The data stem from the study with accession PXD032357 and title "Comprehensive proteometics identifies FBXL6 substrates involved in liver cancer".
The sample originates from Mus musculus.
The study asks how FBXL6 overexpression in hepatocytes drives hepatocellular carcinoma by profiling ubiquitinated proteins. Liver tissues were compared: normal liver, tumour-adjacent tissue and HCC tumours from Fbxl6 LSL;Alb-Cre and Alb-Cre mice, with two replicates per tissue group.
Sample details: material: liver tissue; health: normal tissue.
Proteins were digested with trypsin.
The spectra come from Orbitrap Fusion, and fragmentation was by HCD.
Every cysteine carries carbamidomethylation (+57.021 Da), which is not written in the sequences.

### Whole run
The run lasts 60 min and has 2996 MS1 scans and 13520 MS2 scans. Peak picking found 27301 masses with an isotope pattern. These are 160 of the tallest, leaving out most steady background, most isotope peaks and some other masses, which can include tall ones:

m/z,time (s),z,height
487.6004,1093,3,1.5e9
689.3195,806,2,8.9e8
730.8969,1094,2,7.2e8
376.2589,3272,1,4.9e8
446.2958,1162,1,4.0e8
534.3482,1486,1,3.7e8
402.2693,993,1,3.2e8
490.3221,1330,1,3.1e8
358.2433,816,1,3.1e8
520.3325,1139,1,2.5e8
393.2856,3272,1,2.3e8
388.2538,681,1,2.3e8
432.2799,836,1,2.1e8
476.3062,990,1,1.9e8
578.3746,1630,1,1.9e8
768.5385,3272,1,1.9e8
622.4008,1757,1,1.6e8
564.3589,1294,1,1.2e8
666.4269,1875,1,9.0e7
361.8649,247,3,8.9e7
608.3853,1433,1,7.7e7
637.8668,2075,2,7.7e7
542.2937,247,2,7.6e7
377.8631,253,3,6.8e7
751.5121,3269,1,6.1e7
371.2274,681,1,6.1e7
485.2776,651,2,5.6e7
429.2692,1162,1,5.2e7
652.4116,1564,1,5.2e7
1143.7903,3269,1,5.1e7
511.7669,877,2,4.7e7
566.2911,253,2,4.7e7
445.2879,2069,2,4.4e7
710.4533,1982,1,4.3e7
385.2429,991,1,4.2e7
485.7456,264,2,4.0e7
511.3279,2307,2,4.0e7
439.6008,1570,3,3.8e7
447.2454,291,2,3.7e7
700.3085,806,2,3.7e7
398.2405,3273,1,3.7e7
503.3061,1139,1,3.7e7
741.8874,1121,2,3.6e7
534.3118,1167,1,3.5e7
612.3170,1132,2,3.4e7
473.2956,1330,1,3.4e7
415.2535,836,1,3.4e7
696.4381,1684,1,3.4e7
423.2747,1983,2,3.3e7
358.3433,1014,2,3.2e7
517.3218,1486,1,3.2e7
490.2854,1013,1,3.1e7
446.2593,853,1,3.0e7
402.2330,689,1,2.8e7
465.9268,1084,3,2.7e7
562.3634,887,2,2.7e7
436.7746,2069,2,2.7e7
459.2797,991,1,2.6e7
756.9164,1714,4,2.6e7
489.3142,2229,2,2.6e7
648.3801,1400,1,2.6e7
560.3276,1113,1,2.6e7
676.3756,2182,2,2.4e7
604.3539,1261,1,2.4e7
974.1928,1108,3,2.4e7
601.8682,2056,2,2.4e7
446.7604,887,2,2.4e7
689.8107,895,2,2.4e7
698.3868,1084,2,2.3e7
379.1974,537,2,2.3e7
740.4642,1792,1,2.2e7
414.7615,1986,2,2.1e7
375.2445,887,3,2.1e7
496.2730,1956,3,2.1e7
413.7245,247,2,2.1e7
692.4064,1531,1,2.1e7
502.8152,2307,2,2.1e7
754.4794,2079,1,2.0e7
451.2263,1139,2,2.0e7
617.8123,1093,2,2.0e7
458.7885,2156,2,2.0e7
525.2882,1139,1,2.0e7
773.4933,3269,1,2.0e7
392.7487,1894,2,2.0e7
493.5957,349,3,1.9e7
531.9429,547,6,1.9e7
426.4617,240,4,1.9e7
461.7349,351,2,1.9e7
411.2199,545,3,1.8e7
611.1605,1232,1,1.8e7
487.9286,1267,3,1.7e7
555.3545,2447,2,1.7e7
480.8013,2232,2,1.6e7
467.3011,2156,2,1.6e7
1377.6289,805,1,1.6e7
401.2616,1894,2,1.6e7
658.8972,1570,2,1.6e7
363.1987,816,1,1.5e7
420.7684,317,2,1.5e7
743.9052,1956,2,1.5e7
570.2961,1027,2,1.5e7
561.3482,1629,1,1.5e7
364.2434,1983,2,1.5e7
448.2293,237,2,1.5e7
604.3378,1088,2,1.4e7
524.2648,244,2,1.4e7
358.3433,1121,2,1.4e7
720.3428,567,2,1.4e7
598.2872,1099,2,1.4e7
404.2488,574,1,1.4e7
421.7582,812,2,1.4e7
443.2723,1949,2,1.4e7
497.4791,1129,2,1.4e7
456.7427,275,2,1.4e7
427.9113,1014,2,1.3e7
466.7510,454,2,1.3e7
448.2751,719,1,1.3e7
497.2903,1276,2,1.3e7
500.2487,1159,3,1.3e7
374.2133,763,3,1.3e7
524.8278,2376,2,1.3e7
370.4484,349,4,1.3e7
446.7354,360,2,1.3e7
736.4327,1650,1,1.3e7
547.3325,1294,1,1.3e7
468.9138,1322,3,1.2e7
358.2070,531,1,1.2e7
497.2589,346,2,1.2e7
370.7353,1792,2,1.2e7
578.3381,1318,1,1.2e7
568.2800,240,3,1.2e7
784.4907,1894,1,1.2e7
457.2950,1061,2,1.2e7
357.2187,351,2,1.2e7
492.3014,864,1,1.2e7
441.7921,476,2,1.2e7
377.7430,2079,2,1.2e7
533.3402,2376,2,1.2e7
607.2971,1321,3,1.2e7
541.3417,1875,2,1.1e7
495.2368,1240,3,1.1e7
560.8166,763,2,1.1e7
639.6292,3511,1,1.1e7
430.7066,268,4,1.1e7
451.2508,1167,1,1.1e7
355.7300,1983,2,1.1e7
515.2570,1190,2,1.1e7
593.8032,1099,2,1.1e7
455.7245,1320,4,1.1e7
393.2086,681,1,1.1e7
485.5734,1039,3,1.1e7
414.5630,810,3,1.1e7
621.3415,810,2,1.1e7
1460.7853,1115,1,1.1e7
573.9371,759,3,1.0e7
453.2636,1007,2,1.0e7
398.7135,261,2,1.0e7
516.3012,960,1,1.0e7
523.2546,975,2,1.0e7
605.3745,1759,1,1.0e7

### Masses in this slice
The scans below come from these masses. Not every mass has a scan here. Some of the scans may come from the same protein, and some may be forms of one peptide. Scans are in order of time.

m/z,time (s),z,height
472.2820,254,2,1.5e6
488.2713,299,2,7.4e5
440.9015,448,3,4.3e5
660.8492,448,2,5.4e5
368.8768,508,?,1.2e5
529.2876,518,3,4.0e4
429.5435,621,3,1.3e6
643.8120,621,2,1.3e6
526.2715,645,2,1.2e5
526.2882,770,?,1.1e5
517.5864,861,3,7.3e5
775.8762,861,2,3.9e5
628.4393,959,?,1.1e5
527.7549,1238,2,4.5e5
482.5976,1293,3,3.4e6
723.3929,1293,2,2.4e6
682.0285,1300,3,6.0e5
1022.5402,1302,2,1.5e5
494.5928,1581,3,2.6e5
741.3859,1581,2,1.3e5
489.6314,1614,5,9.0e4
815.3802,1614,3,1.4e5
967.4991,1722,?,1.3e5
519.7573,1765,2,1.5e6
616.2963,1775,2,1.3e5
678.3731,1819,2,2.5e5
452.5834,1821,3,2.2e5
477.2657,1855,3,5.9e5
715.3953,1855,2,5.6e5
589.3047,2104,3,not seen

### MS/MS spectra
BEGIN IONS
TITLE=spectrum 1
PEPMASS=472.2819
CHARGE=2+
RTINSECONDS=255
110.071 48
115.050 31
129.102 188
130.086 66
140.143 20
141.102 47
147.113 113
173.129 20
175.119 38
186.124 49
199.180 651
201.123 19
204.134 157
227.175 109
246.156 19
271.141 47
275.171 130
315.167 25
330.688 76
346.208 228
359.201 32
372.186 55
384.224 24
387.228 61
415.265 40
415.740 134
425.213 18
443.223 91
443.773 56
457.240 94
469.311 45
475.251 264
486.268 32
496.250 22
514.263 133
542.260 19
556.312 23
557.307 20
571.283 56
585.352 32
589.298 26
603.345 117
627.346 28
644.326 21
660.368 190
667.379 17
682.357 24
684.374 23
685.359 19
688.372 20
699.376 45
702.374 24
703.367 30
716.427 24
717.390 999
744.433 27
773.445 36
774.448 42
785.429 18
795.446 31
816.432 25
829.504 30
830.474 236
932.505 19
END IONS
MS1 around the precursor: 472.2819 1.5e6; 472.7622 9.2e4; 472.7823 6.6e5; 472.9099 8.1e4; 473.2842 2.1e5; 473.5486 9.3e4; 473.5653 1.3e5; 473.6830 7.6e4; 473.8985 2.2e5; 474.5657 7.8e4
Possible sequences: {"LIK(+114.04)EAAGK": 0.99}
Protein: Aldehyde dehydrogenase 1A1 (Aldh1a1, P24549) (or a close relative)
Peak annotations: 147.113 = y1 +K, 204.134 = y2 +G, 275.171 = y3 +A, 346.208 = y4 +A, 475.251 = y5 +E, 717.390 = y6 +K(+114.04), 359.201 = y6++, 830.474 = y7 +I, 415.740 = y7++, 227.175 = b2 +LI, 469.311 = b3 +K(+114.04), 129.102 = y1-H2O, 130.086 = y1-NH3, 186.124 = y2-H2O, 457.240 = y5-H2O, 699.376 = y6-H2O, 199.180 = a2, 372.186 = K(+114.04)E internal, 425.213 = K(+114.04)EA-H2O internal, 443.223 = K(+114.04)EA internal, 514.263 = K(+114.04)EAA internal, 556.312 = IK(+114.04)EA internal

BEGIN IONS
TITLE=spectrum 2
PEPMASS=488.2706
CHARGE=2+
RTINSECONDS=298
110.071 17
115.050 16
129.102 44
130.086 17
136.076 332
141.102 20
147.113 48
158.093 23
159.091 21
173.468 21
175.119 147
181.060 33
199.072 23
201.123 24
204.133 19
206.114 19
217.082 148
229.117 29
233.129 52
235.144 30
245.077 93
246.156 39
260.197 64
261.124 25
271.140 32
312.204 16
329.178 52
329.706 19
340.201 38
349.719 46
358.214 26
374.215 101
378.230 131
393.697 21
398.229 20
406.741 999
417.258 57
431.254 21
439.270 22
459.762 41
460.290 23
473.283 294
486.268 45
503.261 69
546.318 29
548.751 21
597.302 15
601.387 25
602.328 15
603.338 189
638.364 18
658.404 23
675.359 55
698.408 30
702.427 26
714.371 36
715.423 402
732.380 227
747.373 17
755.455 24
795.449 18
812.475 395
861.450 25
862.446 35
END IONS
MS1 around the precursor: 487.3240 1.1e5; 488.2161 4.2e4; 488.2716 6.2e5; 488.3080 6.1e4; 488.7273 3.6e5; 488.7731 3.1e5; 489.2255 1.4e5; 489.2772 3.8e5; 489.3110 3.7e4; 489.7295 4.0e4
Possible sequences: {"YPK(+114.04)VQAR": 0.99}
Protein: Cytochrome P450 2F2 (Cyp2f2, P33267)
Peak annotations: 175.119 = y1 +R, 246.156 = y2 +A, 374.215 = y3 +Q, 473.283 = y4 +V, 715.423 = y5 +K(+114.04), 358.214 = y5++, 812.475 = y6 +P, 406.741 = y6++, 261.124 = b2 +YP, 503.261 = b3 +K(+114.04), 602.328 = b4 +V, 158.093 = y1-NH3, 795.449 = y6-NH3, 398.229 = y6-NH3++, 233.129 = a2, 312.204 = PK(+114.04)-CO internal, 340.201 = PK(+114.04) internal, 439.270 = PK(+114.04)V internal, 638.364 = PK(+114.04)VQA internal, 136.076 = imm(Y)

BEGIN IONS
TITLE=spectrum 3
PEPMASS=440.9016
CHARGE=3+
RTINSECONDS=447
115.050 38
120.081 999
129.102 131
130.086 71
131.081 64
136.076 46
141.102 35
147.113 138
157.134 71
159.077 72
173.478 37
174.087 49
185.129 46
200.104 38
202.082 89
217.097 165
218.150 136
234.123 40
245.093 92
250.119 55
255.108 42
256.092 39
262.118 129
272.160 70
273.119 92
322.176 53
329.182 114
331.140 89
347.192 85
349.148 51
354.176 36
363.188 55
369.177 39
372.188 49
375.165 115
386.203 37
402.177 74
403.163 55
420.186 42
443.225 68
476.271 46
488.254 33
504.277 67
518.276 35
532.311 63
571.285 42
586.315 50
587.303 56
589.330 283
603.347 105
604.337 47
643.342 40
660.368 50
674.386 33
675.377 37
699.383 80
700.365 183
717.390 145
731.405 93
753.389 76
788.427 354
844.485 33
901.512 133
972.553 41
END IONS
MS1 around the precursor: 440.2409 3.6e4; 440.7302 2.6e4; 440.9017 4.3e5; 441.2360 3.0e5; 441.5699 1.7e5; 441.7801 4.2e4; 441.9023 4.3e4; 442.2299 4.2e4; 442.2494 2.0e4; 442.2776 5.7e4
Possible sequences: {"FNSALAQK(+114.04)EAK": 0.99}
Protein: Integral membrane protein 2B (Itm2b, O89051)
Peak annotations: 147.113 = y1 +K, 218.150 = y2 +A, 347.192 = y3 +E, 589.330 = y4 +K(+114.04), 717.390 = y5 +Q, 788.427 = y6 +A, 901.512 = y7 +L, 972.553 = y8 +A, 262.118 = b2 +FN, 349.148 = b3 +S, 420.186 = b4 +A, 129.102 = y1-H2O, 130.086 = y1-NH3, 329.182 = y3-H2O, 699.383 = y5-H2O, 700.365 = y5-NH3, 386.203 = y6-NH3++, 245.093 = b2-NH3, 331.140 = b3-H2O, 402.177 = b4-H2O, 403.163 = b4-NH3, 234.123 = a2, 131.081 = SA-CO internal, 157.134 = AL-CO internal, 159.077 = SA internal, 174.087 = NS-CO internal, 185.129 = AL internal, 200.104 = AQ internal, 202.082 = NS internal, 255.108 = NSA-H2O internal, 272.160 = SAL internal, 273.119 = NSA internal, 354.176 = K(+114.04)E-H2O internal, 372.188 = K(+114.04)E internal, 443.225 = K(+114.04)EA internal, 571.285 = AQK(+114.04)E internal, 120.081 = imm(F)

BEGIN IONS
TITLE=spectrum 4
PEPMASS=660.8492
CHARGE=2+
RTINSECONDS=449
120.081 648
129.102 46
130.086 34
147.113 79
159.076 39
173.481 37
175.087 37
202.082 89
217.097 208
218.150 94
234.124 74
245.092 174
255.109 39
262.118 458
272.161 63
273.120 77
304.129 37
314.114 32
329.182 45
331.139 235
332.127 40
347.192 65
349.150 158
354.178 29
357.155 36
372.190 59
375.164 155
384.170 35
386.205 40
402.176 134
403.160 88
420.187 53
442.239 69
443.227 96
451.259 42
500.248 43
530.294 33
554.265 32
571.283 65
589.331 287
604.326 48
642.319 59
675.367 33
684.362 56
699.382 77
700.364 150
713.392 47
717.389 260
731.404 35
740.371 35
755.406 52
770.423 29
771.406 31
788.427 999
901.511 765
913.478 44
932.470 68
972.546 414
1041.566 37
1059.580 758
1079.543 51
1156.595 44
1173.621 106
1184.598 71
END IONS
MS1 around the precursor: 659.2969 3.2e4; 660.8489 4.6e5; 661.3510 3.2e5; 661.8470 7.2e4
The same neutral mass as scan 3, at another charge and at about the same time. Recurring here: scan 3's y1, y2, y3, y4, y5, y6, y7 and y8.
Possible sequences: {"FNSALAQK(+114.04)EAK": 0.99}
Protein: Integral membrane protein 2B (Itm2b, O89051)
Peak annotations: 147.113 = y1 +K, 218.150 = y2 +A, 347.192 = y3 +E, 589.331 = y4 +K(+114.04), 717.389 = y5 +Q, 788.427 = y6 +A, 901.511 = y7 +L, 451.259 = y7++, 972.546 = y8 +A, 1059.580 = y9 +S, 530.294 = y9++, 1173.621 = y10 +N, 262.118 = b2 +FN, 349.150 = b3 +S, 420.187 = b4 +A, 129.102 = y1-H2O, 130.086 = y1-NH3, 329.182 = y3-H2O, 699.382 = y5-H2O, 700.364 = y5-NH3, 770.423 = y6-H2O, 771.406 = y6-NH3, 386.205 = y6-NH3++, 1041.566 = y9-H2O, 245.092 = b2-NH3, 331.139 = b3-H2O, 332.127 = b3-NH3, 402.176 = b4-H2O, 403.160 = b4-NH3, 234.124 = a2, 159.076 = SA internal, 202.082 = NS internal, 255.109 = NSA-H2O internal, 272.161 = SAL internal, 273.120 = NSA internal, 354.178 = K(+114.04)E-H2O internal, 372.190 = K(+114.04)E internal, 442.239 = AQK(+114.04) internal, 443.227 = K(+114.04)EA internal, 500.248 = QK(+114.04)E internal, 571.283 = AQK(+114.04)E internal, 120.081 = imm(F)

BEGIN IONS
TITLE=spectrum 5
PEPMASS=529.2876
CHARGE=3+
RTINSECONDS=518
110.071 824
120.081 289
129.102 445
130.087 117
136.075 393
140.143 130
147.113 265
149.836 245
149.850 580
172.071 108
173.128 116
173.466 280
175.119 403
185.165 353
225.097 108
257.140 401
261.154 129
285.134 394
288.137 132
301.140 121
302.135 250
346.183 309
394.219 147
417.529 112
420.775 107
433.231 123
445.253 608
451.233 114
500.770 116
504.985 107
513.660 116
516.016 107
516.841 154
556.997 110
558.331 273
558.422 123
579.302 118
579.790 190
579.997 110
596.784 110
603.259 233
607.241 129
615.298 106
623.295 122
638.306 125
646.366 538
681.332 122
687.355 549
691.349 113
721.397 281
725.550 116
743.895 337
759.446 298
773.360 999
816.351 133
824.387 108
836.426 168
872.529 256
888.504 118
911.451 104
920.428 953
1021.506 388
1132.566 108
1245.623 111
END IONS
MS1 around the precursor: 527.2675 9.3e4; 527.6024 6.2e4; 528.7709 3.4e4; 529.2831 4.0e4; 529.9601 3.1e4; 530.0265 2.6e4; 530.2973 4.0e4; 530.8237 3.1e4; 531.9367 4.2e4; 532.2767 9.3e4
Possible sequences: {"VLKSHGQDYLVGNR": 0.99}
Protein: Glutathione S-transferase A3 (Gsta3, P30115) (or a close relative)
Peak annotations: 175.119 = y1 +R, 346.183 = y3 +GN, 445.253 = y4 +V, 558.331 = y5 +L, 721.397 = y6 +Y, 836.426 = y7 +D, 1021.506 = y9 +GQ, 579.790 = y10++ +H, 623.295 = y11++ +S, 687.355 = y12++ +K, 743.895 = y13++ +L, 433.231 = b8++, 185.165 = a2, 110.071 = imm(H), 136.075 = imm(Y)

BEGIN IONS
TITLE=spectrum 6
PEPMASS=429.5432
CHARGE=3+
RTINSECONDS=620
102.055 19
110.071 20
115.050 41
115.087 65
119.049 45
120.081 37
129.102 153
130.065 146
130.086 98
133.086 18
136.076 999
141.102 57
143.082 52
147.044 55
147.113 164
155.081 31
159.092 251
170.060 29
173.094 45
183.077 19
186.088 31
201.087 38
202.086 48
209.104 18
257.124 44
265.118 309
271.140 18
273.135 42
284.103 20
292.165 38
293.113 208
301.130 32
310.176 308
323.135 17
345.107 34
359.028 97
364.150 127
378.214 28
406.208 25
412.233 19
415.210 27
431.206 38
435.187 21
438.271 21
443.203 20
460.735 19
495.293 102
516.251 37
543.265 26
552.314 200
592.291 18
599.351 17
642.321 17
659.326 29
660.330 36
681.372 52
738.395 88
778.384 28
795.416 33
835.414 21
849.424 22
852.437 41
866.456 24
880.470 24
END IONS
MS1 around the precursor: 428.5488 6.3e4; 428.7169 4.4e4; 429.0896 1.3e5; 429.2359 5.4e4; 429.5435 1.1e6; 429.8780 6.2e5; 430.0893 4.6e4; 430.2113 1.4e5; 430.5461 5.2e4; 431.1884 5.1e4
Possible sequences: {"YEAANWK(+114.04)YK": 0.99}
Protein: Proteasome subunit alpha type-6 (Psma6, Q9QUM9)
Peak annotations: 147.113 = y1 +K, 310.176 = y2 +Y, 552.314 = y3 +K(+114.04), 738.395 = y4 +W, 852.437 = y5 +N, 293.113 = b2 +YE, 364.150 = b3 +A, 435.187 = b4 +A, 129.102 = y1-H2O, 130.086 = y1-NH3, 292.165 = y2-H2O, 835.414 = y5-NH3, 265.118 = a2, 115.087 = AA-CO internal, 143.082 = AA internal, 173.094 = EA-CO internal, 183.077 = EA-H2O internal, 186.088 = AN internal, 201.087 = EA internal, 257.124 = AAN internal, 273.135 = NW-CO internal, 301.130 = NW internal, 378.214 = K(+114.04)Y-CO internal, 406.208 = K(+114.04)Y internal, 443.203 = AANW internal, 543.265 = NWK(+114.04) internal, 592.291 = WK(+114.04)Y internal, 102.055 = imm(E), 136.076 = imm(Y), 159.092 = imm(W)

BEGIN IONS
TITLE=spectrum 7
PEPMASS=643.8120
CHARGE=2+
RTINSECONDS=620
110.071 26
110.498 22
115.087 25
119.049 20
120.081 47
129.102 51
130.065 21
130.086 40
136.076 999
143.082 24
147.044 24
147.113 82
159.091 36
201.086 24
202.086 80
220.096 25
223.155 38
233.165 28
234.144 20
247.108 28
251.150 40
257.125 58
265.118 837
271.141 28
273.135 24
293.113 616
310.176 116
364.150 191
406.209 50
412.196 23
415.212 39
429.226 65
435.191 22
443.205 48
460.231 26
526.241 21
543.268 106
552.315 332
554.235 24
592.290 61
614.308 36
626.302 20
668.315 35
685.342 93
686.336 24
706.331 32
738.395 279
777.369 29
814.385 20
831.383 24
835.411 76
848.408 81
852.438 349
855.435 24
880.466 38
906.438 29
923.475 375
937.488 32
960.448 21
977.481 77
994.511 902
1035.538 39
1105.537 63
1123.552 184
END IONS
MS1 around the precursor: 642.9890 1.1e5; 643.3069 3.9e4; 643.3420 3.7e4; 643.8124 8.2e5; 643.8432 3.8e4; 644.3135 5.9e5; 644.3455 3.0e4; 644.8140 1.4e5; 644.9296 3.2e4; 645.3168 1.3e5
Same neutral mass as scan 6, in a different charge state and at about the same time. Shared peaks include scan 6's b2, b3, b4, y1, y2, y3, y4 and y5.
Possible sequences: {"YEAANWK(+114.04)YK": 0.99}
Protein: Proteasome subunit alpha type-6 (Psma6, Q9QUM9)
Peak annotations: 147.113 = y1 +K, 310.176 = y2 +Y, 552.315 = y3 +K(+114.04), 738.395 = y4 +W, 852.438 = y5 +N, 923.475 = y6 +A, 994.511 = y7 +A, 1123.552 = y8 +E, 293.113 = b2 +YE, 364.150 = b3 +A, 435.191 = b4 +A, 129.102 = y1-H2O, 130.086 = y1-NH3, 835.411 = y5-NH3, 906.438 = y6-NH3, 977.481 = y7-NH3, 1105.537 = y8-H2O, 265.118 = a2, 115.087 = AA-CO internal, 143.082 = AA internal, 201.086 = EA internal, 257.125 = AAN internal, 406.209 = K(+114.04)Y internal, 429.226 = WK(+114.04) internal, 443.205 = AANW internal, 543.268 = NWK(+114.04) internal, 592.290 = WK(+114.04)Y internal, 614.308 = ANWK(+114.04) internal, 706.331 = NWK(+114.04)Y internal, 136.076 = imm(Y), 159.091 = imm(W)

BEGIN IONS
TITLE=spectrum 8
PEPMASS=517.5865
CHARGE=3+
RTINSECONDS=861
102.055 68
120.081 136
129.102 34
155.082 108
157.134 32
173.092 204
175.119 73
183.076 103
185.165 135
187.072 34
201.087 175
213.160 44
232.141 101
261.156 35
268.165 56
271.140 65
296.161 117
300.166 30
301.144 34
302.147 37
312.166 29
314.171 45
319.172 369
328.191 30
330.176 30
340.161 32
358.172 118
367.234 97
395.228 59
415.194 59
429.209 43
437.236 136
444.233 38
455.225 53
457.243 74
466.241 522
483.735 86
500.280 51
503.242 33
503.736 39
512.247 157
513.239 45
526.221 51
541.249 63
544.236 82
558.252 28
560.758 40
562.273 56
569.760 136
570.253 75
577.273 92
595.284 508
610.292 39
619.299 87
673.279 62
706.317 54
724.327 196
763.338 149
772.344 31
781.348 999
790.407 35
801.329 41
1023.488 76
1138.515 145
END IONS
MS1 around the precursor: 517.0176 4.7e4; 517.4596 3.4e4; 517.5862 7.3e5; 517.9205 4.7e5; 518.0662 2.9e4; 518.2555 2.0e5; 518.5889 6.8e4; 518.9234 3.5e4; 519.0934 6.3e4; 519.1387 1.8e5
Possible sequences: {"EALVDK(+114.04)GEEFSGR": 0.99}
Protein: Cytochrome P450 2F2 (Cyp2f2, P33267)
Peak annotations: 175.119 = y1 +R, 232.141 = y2 +G, 319.172 = y3 +S, 466.241 = y4 +F, 595.284 = y5 +E, 724.327 = y6 +E, 781.348 = y7 +G, 1023.488 = y8 +K(+114.04), 512.247 = y8++, 1138.515 = y9 +D, 569.760 = y9++, 619.299 = y10++ +V, 201.087 = b2 +EA, 314.171 = b3 +L, 302.147 = y3-NH3, 577.273 = y5-H2O, 706.317 = y6-H2O, 763.338 = y7-H2O, 503.242 = y8-H2O++, 503.736 = y8-NH3++, 560.758 = y9-H2O++, 610.292 = y10-H2O++, 183.076 = b2-H2O, 296.161 = b3-H2O, 395.228 = b4-H2O, 102.055 = a1, 173.092 = a2, 185.165 = LV-CO internal, 187.072 = GE internal, 213.160 = LV internal, 300.166 = K(+114.04)G internal, 330.176 = DK(+114.04)-CO internal, 358.172 = DK(+114.04) internal, 415.194 = DK(+114.04)G internal, 429.209 = K(+114.04)GE internal, 457.243 = VDK(+114.04) internal, 544.236 = DK(+114.04)GE internal, 558.252 = K(+114.04)GEE internal, 120.081 = imm(F)

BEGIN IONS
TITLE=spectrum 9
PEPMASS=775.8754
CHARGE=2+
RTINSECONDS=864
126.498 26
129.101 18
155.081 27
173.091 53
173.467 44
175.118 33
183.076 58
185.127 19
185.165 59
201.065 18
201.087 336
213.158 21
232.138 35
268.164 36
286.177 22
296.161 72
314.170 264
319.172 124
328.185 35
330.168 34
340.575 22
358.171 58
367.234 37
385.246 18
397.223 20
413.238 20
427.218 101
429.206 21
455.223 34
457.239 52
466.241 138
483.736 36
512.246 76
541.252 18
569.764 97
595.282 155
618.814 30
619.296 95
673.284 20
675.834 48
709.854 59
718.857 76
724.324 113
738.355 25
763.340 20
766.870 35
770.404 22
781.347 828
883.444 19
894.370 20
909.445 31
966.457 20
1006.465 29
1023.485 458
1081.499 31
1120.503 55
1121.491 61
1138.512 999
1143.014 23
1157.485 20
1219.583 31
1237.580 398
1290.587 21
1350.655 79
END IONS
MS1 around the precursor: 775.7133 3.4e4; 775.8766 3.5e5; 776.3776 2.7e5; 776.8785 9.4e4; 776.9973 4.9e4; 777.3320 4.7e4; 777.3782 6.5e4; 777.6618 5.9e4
Same neutral mass as scan 8, in a different charge state and at about the same time. Shared peaks include that scan's y5, y6, y7, y8, y8++, y9, y9++ and y10++.
Possible sequences: {"EALVDK(+114.04)GEEFSGR": 0.99}
Protein: Cytochrome P450 2F2 (Cyp2f2, P33267)
Peak annotations: 175.118 = y1 +R, 232.138 = y2 +G, 319.172 = y3 +S, 466.241 = y4 +F, 595.282 = y5 +E, 724.324 = y6 +E, 781.347 = y7 +G, 1023.485 = y8 +K(+114.04), 512.246 = y8++, 1138.512 = y9 +D, 569.764 = y9++, 1237.580 = y10 +V, 619.296 = y10++, 1350.655 = y11 +L, 675.834 = y11++, 201.087 = b2 +EA, 314.170 = b3 +L, 413.238 = b4 +V, 770.404 = b6 +DK(+114.04), 763.340 = y7-H2O, 1006.465 = y8-NH3, 1120.503 = y9-H2O, 1121.491 = y9-NH3, 183.076 = b2-H2O, 296.161 = b3-H2O, 173.091 = a2, 286.177 = a3, 385.246 = a4, 766.870 = parent-H2O++, 185.127 = AL internal, 185.165 = LV-CO internal, 213.158 = LV internal, 328.185 = LVD internal, 358.171 = DK(+114.04) internal, 429.206 = K(+114.04)GE internal, 457.239 = VDK(+114.04) internal

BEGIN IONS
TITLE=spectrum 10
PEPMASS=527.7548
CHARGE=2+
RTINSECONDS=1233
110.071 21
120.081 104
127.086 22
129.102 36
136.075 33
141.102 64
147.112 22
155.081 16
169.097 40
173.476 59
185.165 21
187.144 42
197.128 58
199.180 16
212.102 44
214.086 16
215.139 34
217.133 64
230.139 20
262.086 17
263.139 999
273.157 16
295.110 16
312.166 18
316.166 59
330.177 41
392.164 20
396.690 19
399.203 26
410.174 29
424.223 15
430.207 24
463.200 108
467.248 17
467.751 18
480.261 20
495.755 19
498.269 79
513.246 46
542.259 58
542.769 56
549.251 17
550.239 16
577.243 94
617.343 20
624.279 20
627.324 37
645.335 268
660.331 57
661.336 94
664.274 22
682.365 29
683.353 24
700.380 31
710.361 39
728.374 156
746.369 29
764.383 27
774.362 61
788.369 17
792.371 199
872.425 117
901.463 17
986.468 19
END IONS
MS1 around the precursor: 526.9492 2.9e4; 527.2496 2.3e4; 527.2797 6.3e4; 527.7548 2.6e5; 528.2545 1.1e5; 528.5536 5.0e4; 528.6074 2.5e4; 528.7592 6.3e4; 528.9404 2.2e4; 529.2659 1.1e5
Possible sequences: {"K(+114.04)SPAFM(+15.99)PF": 0.98}
Protein: Cytochrome P450 2F2 (Cyp2f2, P33267)
Peak annotations: 263.139 = y2 +PF, 410.174 = y3 +M(+15.99), 330.177 = b2 +K(+114.04)S, 498.269 = b4 +PA, 645.335 = b5 +F, 792.371 = b6 +M(+15.99), 396.690 = b6++, 392.164 = y3-H2O, 661.336 = y6-CH4SO, 312.166 = b2-H2O, 480.261 = b4-H2O, 627.324 = b5-H2O, 728.374 = b6-CH4SO, 774.362 = b6-H2O, 617.343 = a5, 495.755 = parent-CH4SO++, 141.102 = PA-CO internal, 169.097 = PA internal, 295.110 = FM(+15.99) internal, 316.166 = PAF internal, 463.200 = PAFM(+15.99) internal, 120.081 = imm(F)

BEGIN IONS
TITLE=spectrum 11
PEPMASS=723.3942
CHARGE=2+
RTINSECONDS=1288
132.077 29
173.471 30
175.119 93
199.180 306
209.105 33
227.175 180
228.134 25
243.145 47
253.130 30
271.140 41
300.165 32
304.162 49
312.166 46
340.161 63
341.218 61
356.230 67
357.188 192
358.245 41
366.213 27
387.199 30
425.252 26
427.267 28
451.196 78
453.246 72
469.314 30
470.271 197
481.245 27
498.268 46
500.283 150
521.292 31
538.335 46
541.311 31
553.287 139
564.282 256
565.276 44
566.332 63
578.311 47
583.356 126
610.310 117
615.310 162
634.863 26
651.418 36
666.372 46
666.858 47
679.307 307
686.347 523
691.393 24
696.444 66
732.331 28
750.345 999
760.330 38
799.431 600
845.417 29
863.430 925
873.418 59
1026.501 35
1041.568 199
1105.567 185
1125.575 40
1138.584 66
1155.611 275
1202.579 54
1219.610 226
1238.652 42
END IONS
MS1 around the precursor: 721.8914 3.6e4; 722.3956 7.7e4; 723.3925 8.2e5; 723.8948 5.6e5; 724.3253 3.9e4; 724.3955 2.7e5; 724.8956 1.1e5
Possible sequences: {"LLNK(+114.04)LADLM(+15.99)ER": 0.99}
Protein: Aldehyde dehydrogenase 1A1 (Aldh1a1, P24549) (or a close relative)
Peak annotations: 175.119 = y1 +R, 304.162 = y2 +E, 451.196 = y3 +M(+15.99), 564.282 = y4 +L, 679.307 = y5 +D, 340.161 = y5++, 750.345 = y6 +A, 863.430 = y7 +L, 1105.567 = y8 +K(+114.04), 553.287 = y8++, 1219.610 = y9 +N, 610.310 = y9++, 227.175 = b2 +LL, 341.218 = b3 +N, 583.356 = b4 +K(+114.04), 696.444 = b5 +L, 387.199 = y3-CH4SO, 500.283 = y4-CH4SO, 615.310 = y5-CH4SO, 686.347 = y6-CH4SO, 732.331 = y6-H2O, 799.431 = y7-CH4SO, 845.417 = y7-H2O, 1041.568 = y8-CH4SO, 521.292 = y8-CH4SO++, 1155.611 = y9-CH4SO, 1202.579 = y9-NH3, 578.311 = y9-CH4SO++, 566.332 = b4-NH3, 199.180 = a2, 691.393 = parent-CH4SO++, 228.134 = LN internal, 356.230 = K(+114.04)L internal, 357.188 = NK(+114.04) internal, 427.267 = K(+114.04)LA internal, 470.271 = LNK(+114.04) internal, 541.311 = NK(+114.04)LA internal

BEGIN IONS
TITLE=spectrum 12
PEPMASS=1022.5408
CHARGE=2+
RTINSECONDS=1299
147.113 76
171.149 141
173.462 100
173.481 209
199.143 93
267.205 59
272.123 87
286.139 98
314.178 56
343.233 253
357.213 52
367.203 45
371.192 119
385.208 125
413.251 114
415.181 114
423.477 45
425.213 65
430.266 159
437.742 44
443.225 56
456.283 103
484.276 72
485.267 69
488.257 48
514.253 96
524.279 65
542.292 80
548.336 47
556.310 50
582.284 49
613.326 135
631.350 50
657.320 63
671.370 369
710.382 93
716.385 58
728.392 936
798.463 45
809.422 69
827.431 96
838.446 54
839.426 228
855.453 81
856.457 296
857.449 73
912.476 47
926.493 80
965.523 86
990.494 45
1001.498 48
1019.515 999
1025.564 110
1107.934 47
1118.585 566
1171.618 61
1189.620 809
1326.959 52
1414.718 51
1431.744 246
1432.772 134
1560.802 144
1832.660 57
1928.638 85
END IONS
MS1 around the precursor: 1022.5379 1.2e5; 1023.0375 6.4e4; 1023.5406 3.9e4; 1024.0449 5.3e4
Possible sequences: {"VVDGLEK(+114.04)AVYQGPGSSPVK": 0.99}
Protein: Catechol O-methyltransferase (Comt, O88587)
Peak annotations: 147.113 = y1 +K, 343.233 = y3 +PV, 430.266 = y4 +S, 671.370 = y7 +PGS, 728.392 = y8 +G, 856.457 = y9 +Q, 1019.515 = y10 +Y, 1118.585 = y11 +V, 1189.620 = y12 +A, 716.385 = y13++ +K(+114.04), 1560.802 = y14 +E, 199.143 = b2 +VV, 371.192 = b4 +DG, 484.276 = b5 +L, 855.453 = b7 +EK(+114.04), 926.493 = b8 +A, 1025.564 = b9 +V, 556.310 = y6-H2O, 710.382 = y8-H2O, 839.426 = y9-NH3, 1001.498 = y10-H2O, 1414.718 = y13-NH3, 857.449 = y16-NH3++, 171.149 = a2, 456.283 = a5, 272.123 = VDG internal, 286.139 = DGL internal, 385.208 = VDGL internal, 413.251 = K(+114.04)AV internal, 415.181 = DGLE internal, 425.213 = EK(+114.04)A-H2O internal, 443.225 = EK(+114.04)A internal, 542.292 = GLEK(+114.04) internal

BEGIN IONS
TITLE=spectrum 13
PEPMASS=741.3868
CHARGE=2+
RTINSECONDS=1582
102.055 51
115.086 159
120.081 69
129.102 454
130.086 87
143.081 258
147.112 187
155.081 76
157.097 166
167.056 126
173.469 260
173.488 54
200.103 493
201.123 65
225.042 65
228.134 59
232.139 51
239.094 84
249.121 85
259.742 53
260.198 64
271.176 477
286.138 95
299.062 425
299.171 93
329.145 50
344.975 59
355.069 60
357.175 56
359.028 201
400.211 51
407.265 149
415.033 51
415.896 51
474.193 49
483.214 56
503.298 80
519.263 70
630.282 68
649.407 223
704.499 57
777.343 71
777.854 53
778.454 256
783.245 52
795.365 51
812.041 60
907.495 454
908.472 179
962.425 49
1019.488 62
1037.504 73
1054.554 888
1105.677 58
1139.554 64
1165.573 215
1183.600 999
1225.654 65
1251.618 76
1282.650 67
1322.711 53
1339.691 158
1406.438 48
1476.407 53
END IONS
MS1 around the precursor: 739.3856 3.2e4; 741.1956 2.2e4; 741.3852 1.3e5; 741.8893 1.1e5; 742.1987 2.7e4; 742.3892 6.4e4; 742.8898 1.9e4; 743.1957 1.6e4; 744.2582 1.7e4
Possible sequences: {"AAGVEFEEK(+114.04)FLK": 0.99}
Protein: Glutathione S-transferase A3 (Gsta3, P30115)
Peak annotations: 147.112 = y1 +K, 260.198 = y2 +L, 407.265 = y3 +F, 649.407 = y4 +K(+114.04), 778.454 = y5 +E, 907.495 = y6 +E, 1054.554 = y7 +F, 1183.600 = y8 +E, 1282.650 = y9 +V, 1339.691 = y10 +G, 143.081 = b2 +AA, 200.103 = b3 +G, 299.171 = b4 +V, 129.102 = y1-H2O, 130.086 = y1-NH3, 519.263 = y7-NH3++, 1165.573 = y8-H2O, 115.086 = a2, 271.176 = a4, 157.097 = GV internal, 228.134 = AGV internal, 286.138 = GVE internal, 357.175 = AGVE internal, 503.298 = K(+114.04)FL internal, 102.055 = imm(E), 120.081 = imm(F)

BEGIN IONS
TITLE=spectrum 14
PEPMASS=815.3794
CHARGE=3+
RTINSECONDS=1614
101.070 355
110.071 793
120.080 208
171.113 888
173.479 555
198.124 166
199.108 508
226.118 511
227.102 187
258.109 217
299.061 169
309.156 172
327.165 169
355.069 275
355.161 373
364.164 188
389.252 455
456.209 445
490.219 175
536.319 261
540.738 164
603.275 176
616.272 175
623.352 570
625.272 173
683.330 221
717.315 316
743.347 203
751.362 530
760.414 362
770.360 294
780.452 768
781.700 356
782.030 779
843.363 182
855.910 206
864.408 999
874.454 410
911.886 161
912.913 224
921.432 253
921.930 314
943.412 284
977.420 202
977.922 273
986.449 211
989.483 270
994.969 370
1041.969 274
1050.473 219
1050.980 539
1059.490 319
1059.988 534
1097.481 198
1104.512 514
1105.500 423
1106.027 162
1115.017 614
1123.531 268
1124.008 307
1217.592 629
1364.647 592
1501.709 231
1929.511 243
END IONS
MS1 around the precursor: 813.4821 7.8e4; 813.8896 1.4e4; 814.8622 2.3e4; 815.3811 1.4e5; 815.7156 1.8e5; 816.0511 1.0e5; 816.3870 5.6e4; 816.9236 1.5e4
Possible sequences: {"TPQEFNPEHFLDDNHSFK(+114.04)K": 0.95}
Protein: Cytochrome P450 2F2 (Cyp2f2, P33267)
Peak annotations: 389.252 = y2 +K(+114.04)K, 536.319 = y3 +F, 623.352 = y4 +S, 760.414 = y5 +H, 874.454 = y6 +N, 989.483 = y7 +D, 1104.512 = y8 +D, 1217.592 = y9 +L, 1364.647 = y10 +F, 1501.709 = y11 +H, 751.362 = y11++, 864.408 = y13++ +PE, 921.432 = y14++ +N, 994.969 = y15++ +F, 1059.490 = y16++ +E, 1123.531 = y17++ +Q, 781.700 = y18+++ +P, 199.108 = b2 +TP, 327.165 = b3 +Q, 456.209 = b4 +E, 603.275 = b5 +F, 717.315 = b6 +N, 943.412 = b8 +PE, 540.738 = b9++ +H, 855.910 = y13-NH3++, 912.913 = y14-NH3++, 986.449 = y15-NH3++, 1050.473 = y16-H2O++, 1050.980 = y16-NH3++, 1115.017 = y17-NH3++, 309.156 = b3-H2O, 171.113 = a2, 198.124 = PQ-CO internal, 226.118 = PQ internal, 227.102 = PE internal, 258.109 = QE internal, 355.161 = PQE internal, 364.164 = PEH internal, 616.272 = PQEFN internal, 101.070 = imm(Q), 110.071 = imm(H), 120.080 = imm(F), 782.030 = y18+++ isotope, 921.930 = y14++ isotope, 1059.988 = y16++ isotope

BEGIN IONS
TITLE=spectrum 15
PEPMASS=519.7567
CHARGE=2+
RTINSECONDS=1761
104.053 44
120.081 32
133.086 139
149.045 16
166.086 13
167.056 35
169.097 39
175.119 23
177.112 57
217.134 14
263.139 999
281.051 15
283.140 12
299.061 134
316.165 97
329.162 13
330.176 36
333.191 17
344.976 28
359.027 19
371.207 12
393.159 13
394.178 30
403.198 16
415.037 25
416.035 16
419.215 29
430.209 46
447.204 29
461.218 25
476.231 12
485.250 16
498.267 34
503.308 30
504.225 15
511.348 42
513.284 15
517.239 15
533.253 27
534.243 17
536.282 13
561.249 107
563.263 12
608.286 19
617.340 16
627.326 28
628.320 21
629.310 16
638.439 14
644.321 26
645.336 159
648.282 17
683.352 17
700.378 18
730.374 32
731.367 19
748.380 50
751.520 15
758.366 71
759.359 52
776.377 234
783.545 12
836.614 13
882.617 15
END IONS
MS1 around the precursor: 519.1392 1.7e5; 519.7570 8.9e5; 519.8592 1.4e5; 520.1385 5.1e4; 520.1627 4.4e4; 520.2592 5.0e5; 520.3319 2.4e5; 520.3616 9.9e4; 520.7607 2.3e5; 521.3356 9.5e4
Compared with scan 10, this peptide measures about 16.00 Da lighter. Recurring here: that scan's b2, b4, b5 and y2. Moved by the same mass: scan 10's b6 to 776.377, y3 to 394.178.
Possible sequences: {"K(+114.04)SPAFMPF": 0.98}
Protein: Cytochrome P450 2F2 (Cyp2f2, P33267)
Peak annotations: 166.086 = y1 +F, 263.139 = y2 +P, 394.178 = y3 +M, 330.176 = b2 +K(+114.04)S, 498.267 = b4 +PA, 645.336 = b5 +F, 776.377 = b6 +M, 627.326 = b5-H2O, 758.366 = b6-H2O, 617.340 = a5, 748.380 = a6, 169.097 = PA internal, 316.165 = PAF internal, 403.198 = SPAF internal, 447.204 = PAFM internal, 104.053 = imm(M), 120.081 = imm(F)

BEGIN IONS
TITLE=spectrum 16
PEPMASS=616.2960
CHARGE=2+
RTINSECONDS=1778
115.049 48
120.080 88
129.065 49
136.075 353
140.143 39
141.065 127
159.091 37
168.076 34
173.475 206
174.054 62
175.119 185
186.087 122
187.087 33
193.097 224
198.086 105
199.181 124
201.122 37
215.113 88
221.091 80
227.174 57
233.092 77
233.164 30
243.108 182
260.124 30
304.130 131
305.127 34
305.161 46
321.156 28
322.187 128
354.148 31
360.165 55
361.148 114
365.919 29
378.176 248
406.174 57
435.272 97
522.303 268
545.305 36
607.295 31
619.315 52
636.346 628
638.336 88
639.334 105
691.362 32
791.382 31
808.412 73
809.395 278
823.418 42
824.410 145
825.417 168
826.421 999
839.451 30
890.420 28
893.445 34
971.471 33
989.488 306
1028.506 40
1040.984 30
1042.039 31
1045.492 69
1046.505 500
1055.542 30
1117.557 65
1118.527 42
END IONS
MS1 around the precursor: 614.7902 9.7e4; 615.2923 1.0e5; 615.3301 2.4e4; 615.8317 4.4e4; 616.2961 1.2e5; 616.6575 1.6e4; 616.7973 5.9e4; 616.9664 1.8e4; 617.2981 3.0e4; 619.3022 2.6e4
Possible sequences: {"GGAGYW(+3.99)NSLFR": 0.90}
Protein: Inositol 1,4,5-trisphosphate-gated calcium channel ITPR1 (Itpr1, P11881)
Peak annotations: 175.119 = y1 +R, 322.187 = y2 +F, 435.272 = y3 +L, 522.303 = y4 +S, 636.346 = y5 +N, 826.421 = y6 +W(+3.99), 989.488 = y7 +Y, 1046.505 = y8 +G, 115.049 = b2 +GG, 186.087 = b3 +A, 243.108 = b4 +G, 406.174 = b5 +Y, 305.161 = y2-NH3, 619.315 = y5-NH3, 808.412 = y6-H2O, 809.395 = y6-NH3, 971.471 = y7-H2O, 168.076 = b3-H2O, 215.113 = a4, 378.176 = a5, 607.295 = parent-H2O++, 129.065 = GA internal, 193.097 = GY-CO internal, 201.122 = SL internal, 221.091 = GY internal, 305.127 = W(+3.99)N internal, 354.148 = YW(+3.99) internal, 120.080 = imm(F), 136.075 = imm(Y), 159.091 = imm(W)

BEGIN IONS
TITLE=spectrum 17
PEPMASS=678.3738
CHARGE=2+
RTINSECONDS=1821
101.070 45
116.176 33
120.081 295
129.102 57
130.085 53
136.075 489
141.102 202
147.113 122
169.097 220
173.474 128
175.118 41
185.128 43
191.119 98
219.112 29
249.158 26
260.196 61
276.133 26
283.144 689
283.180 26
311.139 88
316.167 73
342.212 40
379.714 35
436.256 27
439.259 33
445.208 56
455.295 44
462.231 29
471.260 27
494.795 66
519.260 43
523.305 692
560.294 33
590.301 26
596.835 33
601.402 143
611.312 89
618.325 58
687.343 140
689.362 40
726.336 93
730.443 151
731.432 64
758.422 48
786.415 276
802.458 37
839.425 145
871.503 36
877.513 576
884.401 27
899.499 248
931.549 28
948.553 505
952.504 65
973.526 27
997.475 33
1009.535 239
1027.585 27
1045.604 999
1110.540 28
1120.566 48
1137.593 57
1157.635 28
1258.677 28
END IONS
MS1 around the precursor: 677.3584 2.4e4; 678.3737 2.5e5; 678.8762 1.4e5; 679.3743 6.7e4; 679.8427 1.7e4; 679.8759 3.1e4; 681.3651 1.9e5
Possible sequences: {"YFPAFEK(+114.04)VLK": 0.99}
Protein: Glutathione S-transferase A3 (Gsta3, P30115)
Peak annotations: 147.113 = y1 +K, 260.196 = y2 +L, 601.402 = y4 +K(+114.04)V, 730.443 = y5 +E, 877.513 = y6 +F, 439.259 = y6++, 948.553 = y7 +A, 1045.604 = y8 +P, 523.305 = y8++, 596.835 = y9++ +F, 311.139 = b2 +YF, 997.475 = b7, 129.102 = y1-H2O, 130.085 = y1-NH3, 1027.585 = y8-H2O, 283.144 = a2, 141.102 = PA-CO internal, 169.097 = PA internal, 191.119 = AF-CO internal, 219.112 = AF internal, 316.167 = FPA internal, 342.212 = K(+114.04)V internal, 445.208 = PAFE internal, 455.295 = K(+114.04)VL internal, 618.325 = FEK(+114.04)V internal, 687.343 = PAFEK(+114.04) internal, 786.415 = PAFEK(+114.04)V internal, 120.081 = imm(F), 136.075 = imm(Y)

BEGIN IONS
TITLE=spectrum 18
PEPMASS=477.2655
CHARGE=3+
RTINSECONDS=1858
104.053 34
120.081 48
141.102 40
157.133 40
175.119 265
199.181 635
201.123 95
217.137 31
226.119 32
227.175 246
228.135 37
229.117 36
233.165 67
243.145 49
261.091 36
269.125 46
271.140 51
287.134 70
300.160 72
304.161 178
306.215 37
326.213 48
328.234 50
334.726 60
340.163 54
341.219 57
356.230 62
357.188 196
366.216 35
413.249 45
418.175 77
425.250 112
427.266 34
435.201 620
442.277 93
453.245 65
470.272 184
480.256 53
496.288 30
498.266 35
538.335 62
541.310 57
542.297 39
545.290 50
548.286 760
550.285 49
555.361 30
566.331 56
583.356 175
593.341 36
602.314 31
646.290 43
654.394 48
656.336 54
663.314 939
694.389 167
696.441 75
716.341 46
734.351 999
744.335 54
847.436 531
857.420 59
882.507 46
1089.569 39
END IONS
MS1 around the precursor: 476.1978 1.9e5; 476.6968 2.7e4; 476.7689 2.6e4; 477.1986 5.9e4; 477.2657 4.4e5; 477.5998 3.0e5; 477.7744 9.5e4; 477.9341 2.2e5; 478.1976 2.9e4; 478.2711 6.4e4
Compared with scan 11, the neutral mass is about 16.00 Da lighter. Recurring here: that scan's b2, b3, b4, b5, y1 and y2. Moved by the same mass: that scan's y3 to 435.201, y4 to 548.286, y5 to 663.314, y6 to 734.351, y7 to 847.436.
Possible sequences: {"LLNK(+114.04)LADLMER": 0.99}
Protein: Aldehyde dehydrogenase 1A1 (Aldh1a1, P24549) (or a close relative)
Peak annotations: 175.119 = y1 +R, 304.161 = y2 +E, 435.201 = y3 +M, 548.286 = y4 +L, 663.314 = y5 +D, 734.351 = y6 +A, 847.436 = y7 +L, 1089.569 = y8 +K(+114.04), 545.290 = y8++, 602.314 = y9++ +N, 227.175 = b2 +LL, 341.219 = b3 +N, 583.356 = b4 +K(+114.04), 696.441 = b5 +L, 882.507 = b7 +AD, 287.134 = y2-NH3, 418.175 = y3-NH3, 646.290 = y5-NH3, 716.341 = y6-H2O, 566.331 = b4-NH3, 199.181 = a2, 555.361 = a4, 201.123 = DL-CO internal, 228.135 = LN internal, 229.117 = DL internal, 261.091 = ME internal, 328.234 = K(+114.04)L-CO internal, 356.230 = K(+114.04)L internal, 357.188 = NK(+114.04) internal, 427.266 = K(+114.04)LA internal, 470.272 = LNK(+114.04) internal, 541.310 = NK(+114.04)LA internal, 542.297 = K(+114.04)LAD internal, 104.053 = imm(M)

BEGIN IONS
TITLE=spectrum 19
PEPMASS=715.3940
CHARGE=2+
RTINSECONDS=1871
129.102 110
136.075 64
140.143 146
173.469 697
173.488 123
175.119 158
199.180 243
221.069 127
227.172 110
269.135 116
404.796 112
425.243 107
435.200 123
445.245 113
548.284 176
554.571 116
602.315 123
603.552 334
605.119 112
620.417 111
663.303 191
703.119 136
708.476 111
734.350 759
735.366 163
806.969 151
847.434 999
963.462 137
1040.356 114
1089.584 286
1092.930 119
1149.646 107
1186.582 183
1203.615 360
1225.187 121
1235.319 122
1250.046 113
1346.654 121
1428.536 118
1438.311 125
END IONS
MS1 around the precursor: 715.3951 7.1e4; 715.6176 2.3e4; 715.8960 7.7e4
Same neutral mass as scan 18, in a different charge state and at about the same time. The peaks in common include that scan's y1, y3, y4, y5, y6, y7, y8 and y9++.
Possible sequences: {"LLNK(+114.04)LADLMER": 0.99}
Protein: Aldehyde dehydrogenase 1A1 (Aldh1a1, P24549) (or a close relative)
Peak annotations: 175.119 = y1 +R, 435.200 = y3 +ME, 548.284 = y4 +L, 663.303 = y5 +D, 734.350 = y6 +A, 847.434 = y7 +L, 1089.584 = y8 +K(+114.04), 1203.615 = y9 +N, 602.315 = y9++, 227.172 = b2 +LL, 1186.582 = y9-NH3, 199.180 = a2

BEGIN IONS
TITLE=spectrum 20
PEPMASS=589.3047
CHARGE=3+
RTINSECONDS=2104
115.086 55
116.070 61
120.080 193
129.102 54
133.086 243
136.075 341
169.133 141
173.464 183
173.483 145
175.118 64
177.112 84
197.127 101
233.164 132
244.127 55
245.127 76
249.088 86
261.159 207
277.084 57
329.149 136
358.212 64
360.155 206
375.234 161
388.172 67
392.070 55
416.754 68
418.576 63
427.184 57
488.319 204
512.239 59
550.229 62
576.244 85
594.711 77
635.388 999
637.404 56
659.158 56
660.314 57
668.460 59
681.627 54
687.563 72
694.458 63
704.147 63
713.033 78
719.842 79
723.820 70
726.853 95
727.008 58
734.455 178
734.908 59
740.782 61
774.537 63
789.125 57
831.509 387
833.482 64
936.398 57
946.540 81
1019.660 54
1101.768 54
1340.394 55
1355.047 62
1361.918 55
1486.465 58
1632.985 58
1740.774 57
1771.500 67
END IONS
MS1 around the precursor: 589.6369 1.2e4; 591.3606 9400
Possible sequences: {"M(+15.99)EGK(+114.04)PFDPVFILSR": 0.99}
Protein: Cytochrome P450 2F2 (Cyp2f2, P33267)
Peak annotations: 175.118 = y1 +R, 375.234 = y3 +LS, 488.319 = y4 +I, 635.388 = y5 +F, 734.455 = y6 +V, 831.509 = y7 +P, 946.540 = y8 +D, 277.084 = b2 +M(+15.99)E, 576.244 = b4 +GK(+114.04), 245.127 = y2-NH3, 358.212 = y3-NH3, 249.088 = a2, 360.155 = PFD internal, 120.080 = imm(F)

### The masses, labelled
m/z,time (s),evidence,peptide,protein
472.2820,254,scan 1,LIK(+114.04)EAAGK,Aldh1a1 (or a close relative)
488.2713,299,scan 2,YPK(+114.04)VQAR,Cyp2f2
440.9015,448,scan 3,FNSALAQK(+114.04)EAK,Itm2b
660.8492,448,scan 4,FNSALAQK(+114.04)EAK,Itm2b
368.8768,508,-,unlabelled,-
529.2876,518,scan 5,VLKSHGQDYLVGNR,Gsta3 (or a close relative)
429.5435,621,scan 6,YEAANWK(+114.04)YK,Psma6
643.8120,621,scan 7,YEAANWK(+114.04)YK,Psma6
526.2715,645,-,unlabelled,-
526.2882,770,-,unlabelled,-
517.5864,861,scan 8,EALVDK(+114.04)GEEFSGR,Cyp2f2
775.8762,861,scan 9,EALVDK(+114.04)GEEFSGR,Cyp2f2
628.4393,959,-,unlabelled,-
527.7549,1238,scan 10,K(+114.04)SPAFM(+15.99)PF,Cyp2f2
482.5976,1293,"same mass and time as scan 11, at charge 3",LLNK(+114.04)LADLM(+15.99)ER,Aldh1a1 (or a close relative)
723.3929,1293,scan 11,LLNK(+114.04)LADLM(+15.99)ER,Aldh1a1 (or a close relative)
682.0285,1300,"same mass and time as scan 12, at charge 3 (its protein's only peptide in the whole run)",VVDGLEK(+114.04)AVYQGPGSSPVK,Comt (rests on one peptide)
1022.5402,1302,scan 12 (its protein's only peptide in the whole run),VVDGLEK(+114.04)AVYQGPGSSPVK,Comt (rests on one peptide)
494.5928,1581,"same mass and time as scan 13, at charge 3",AAGVEFEEK(+114.04)FLK,Gsta3
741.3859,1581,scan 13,AAGVEFEEK(+114.04)FLK,Gsta3
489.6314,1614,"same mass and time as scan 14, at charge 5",TPQEFNPEHFLDDNHSFK(+114.04)K,Cyp2f2
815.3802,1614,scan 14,TPQEFNPEHFLDDNHSFK(+114.04)K,Cyp2f2
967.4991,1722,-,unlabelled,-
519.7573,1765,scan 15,K(+114.04)SPAFMPF,Cyp2f2
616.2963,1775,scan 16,GGAGYW(+3.99)NSLFR,Itpr1
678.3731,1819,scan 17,YFPAFEK(+114.04)VLK,Gsta3
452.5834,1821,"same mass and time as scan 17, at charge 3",YFPAFEK(+114.04)VLK,Gsta3
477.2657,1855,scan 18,LLNK(+114.04)LADLMER,Aldh1a1 (or a close relative)
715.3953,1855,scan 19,LLNK(+114.04)LADLMER,Aldh1a1 (or a close relative)
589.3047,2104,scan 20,M(+15.99)EGK(+114.04)PFDPVFILSR,Cyp2f2

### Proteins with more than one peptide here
- Scans 1, 11, 18 and 19: 2 peptides of Aldehyde dehydrogenase 1A1 (Aldh1a1, P24549). These scans cover residues 88-98 and 253-260 of its 501 residues. Each could also come from a close relative.
- Scans 2, 8, 9, 10, 14, 15 and 20: 5 peptides of Cytochrome P450 2F2 (Cyp2f2, P33267). These scans cover residues 86-98, 160-173, 317-323 and 404-429 of its 491 residues.
- Scans 5, 13 and 17: 3 peptides of Glutathione S-transferase A3 (Gsta3, P30115). These scans cover residues 25-36 and 132-152 of its 221 residues. 1 of the peptides could also come from a close relative.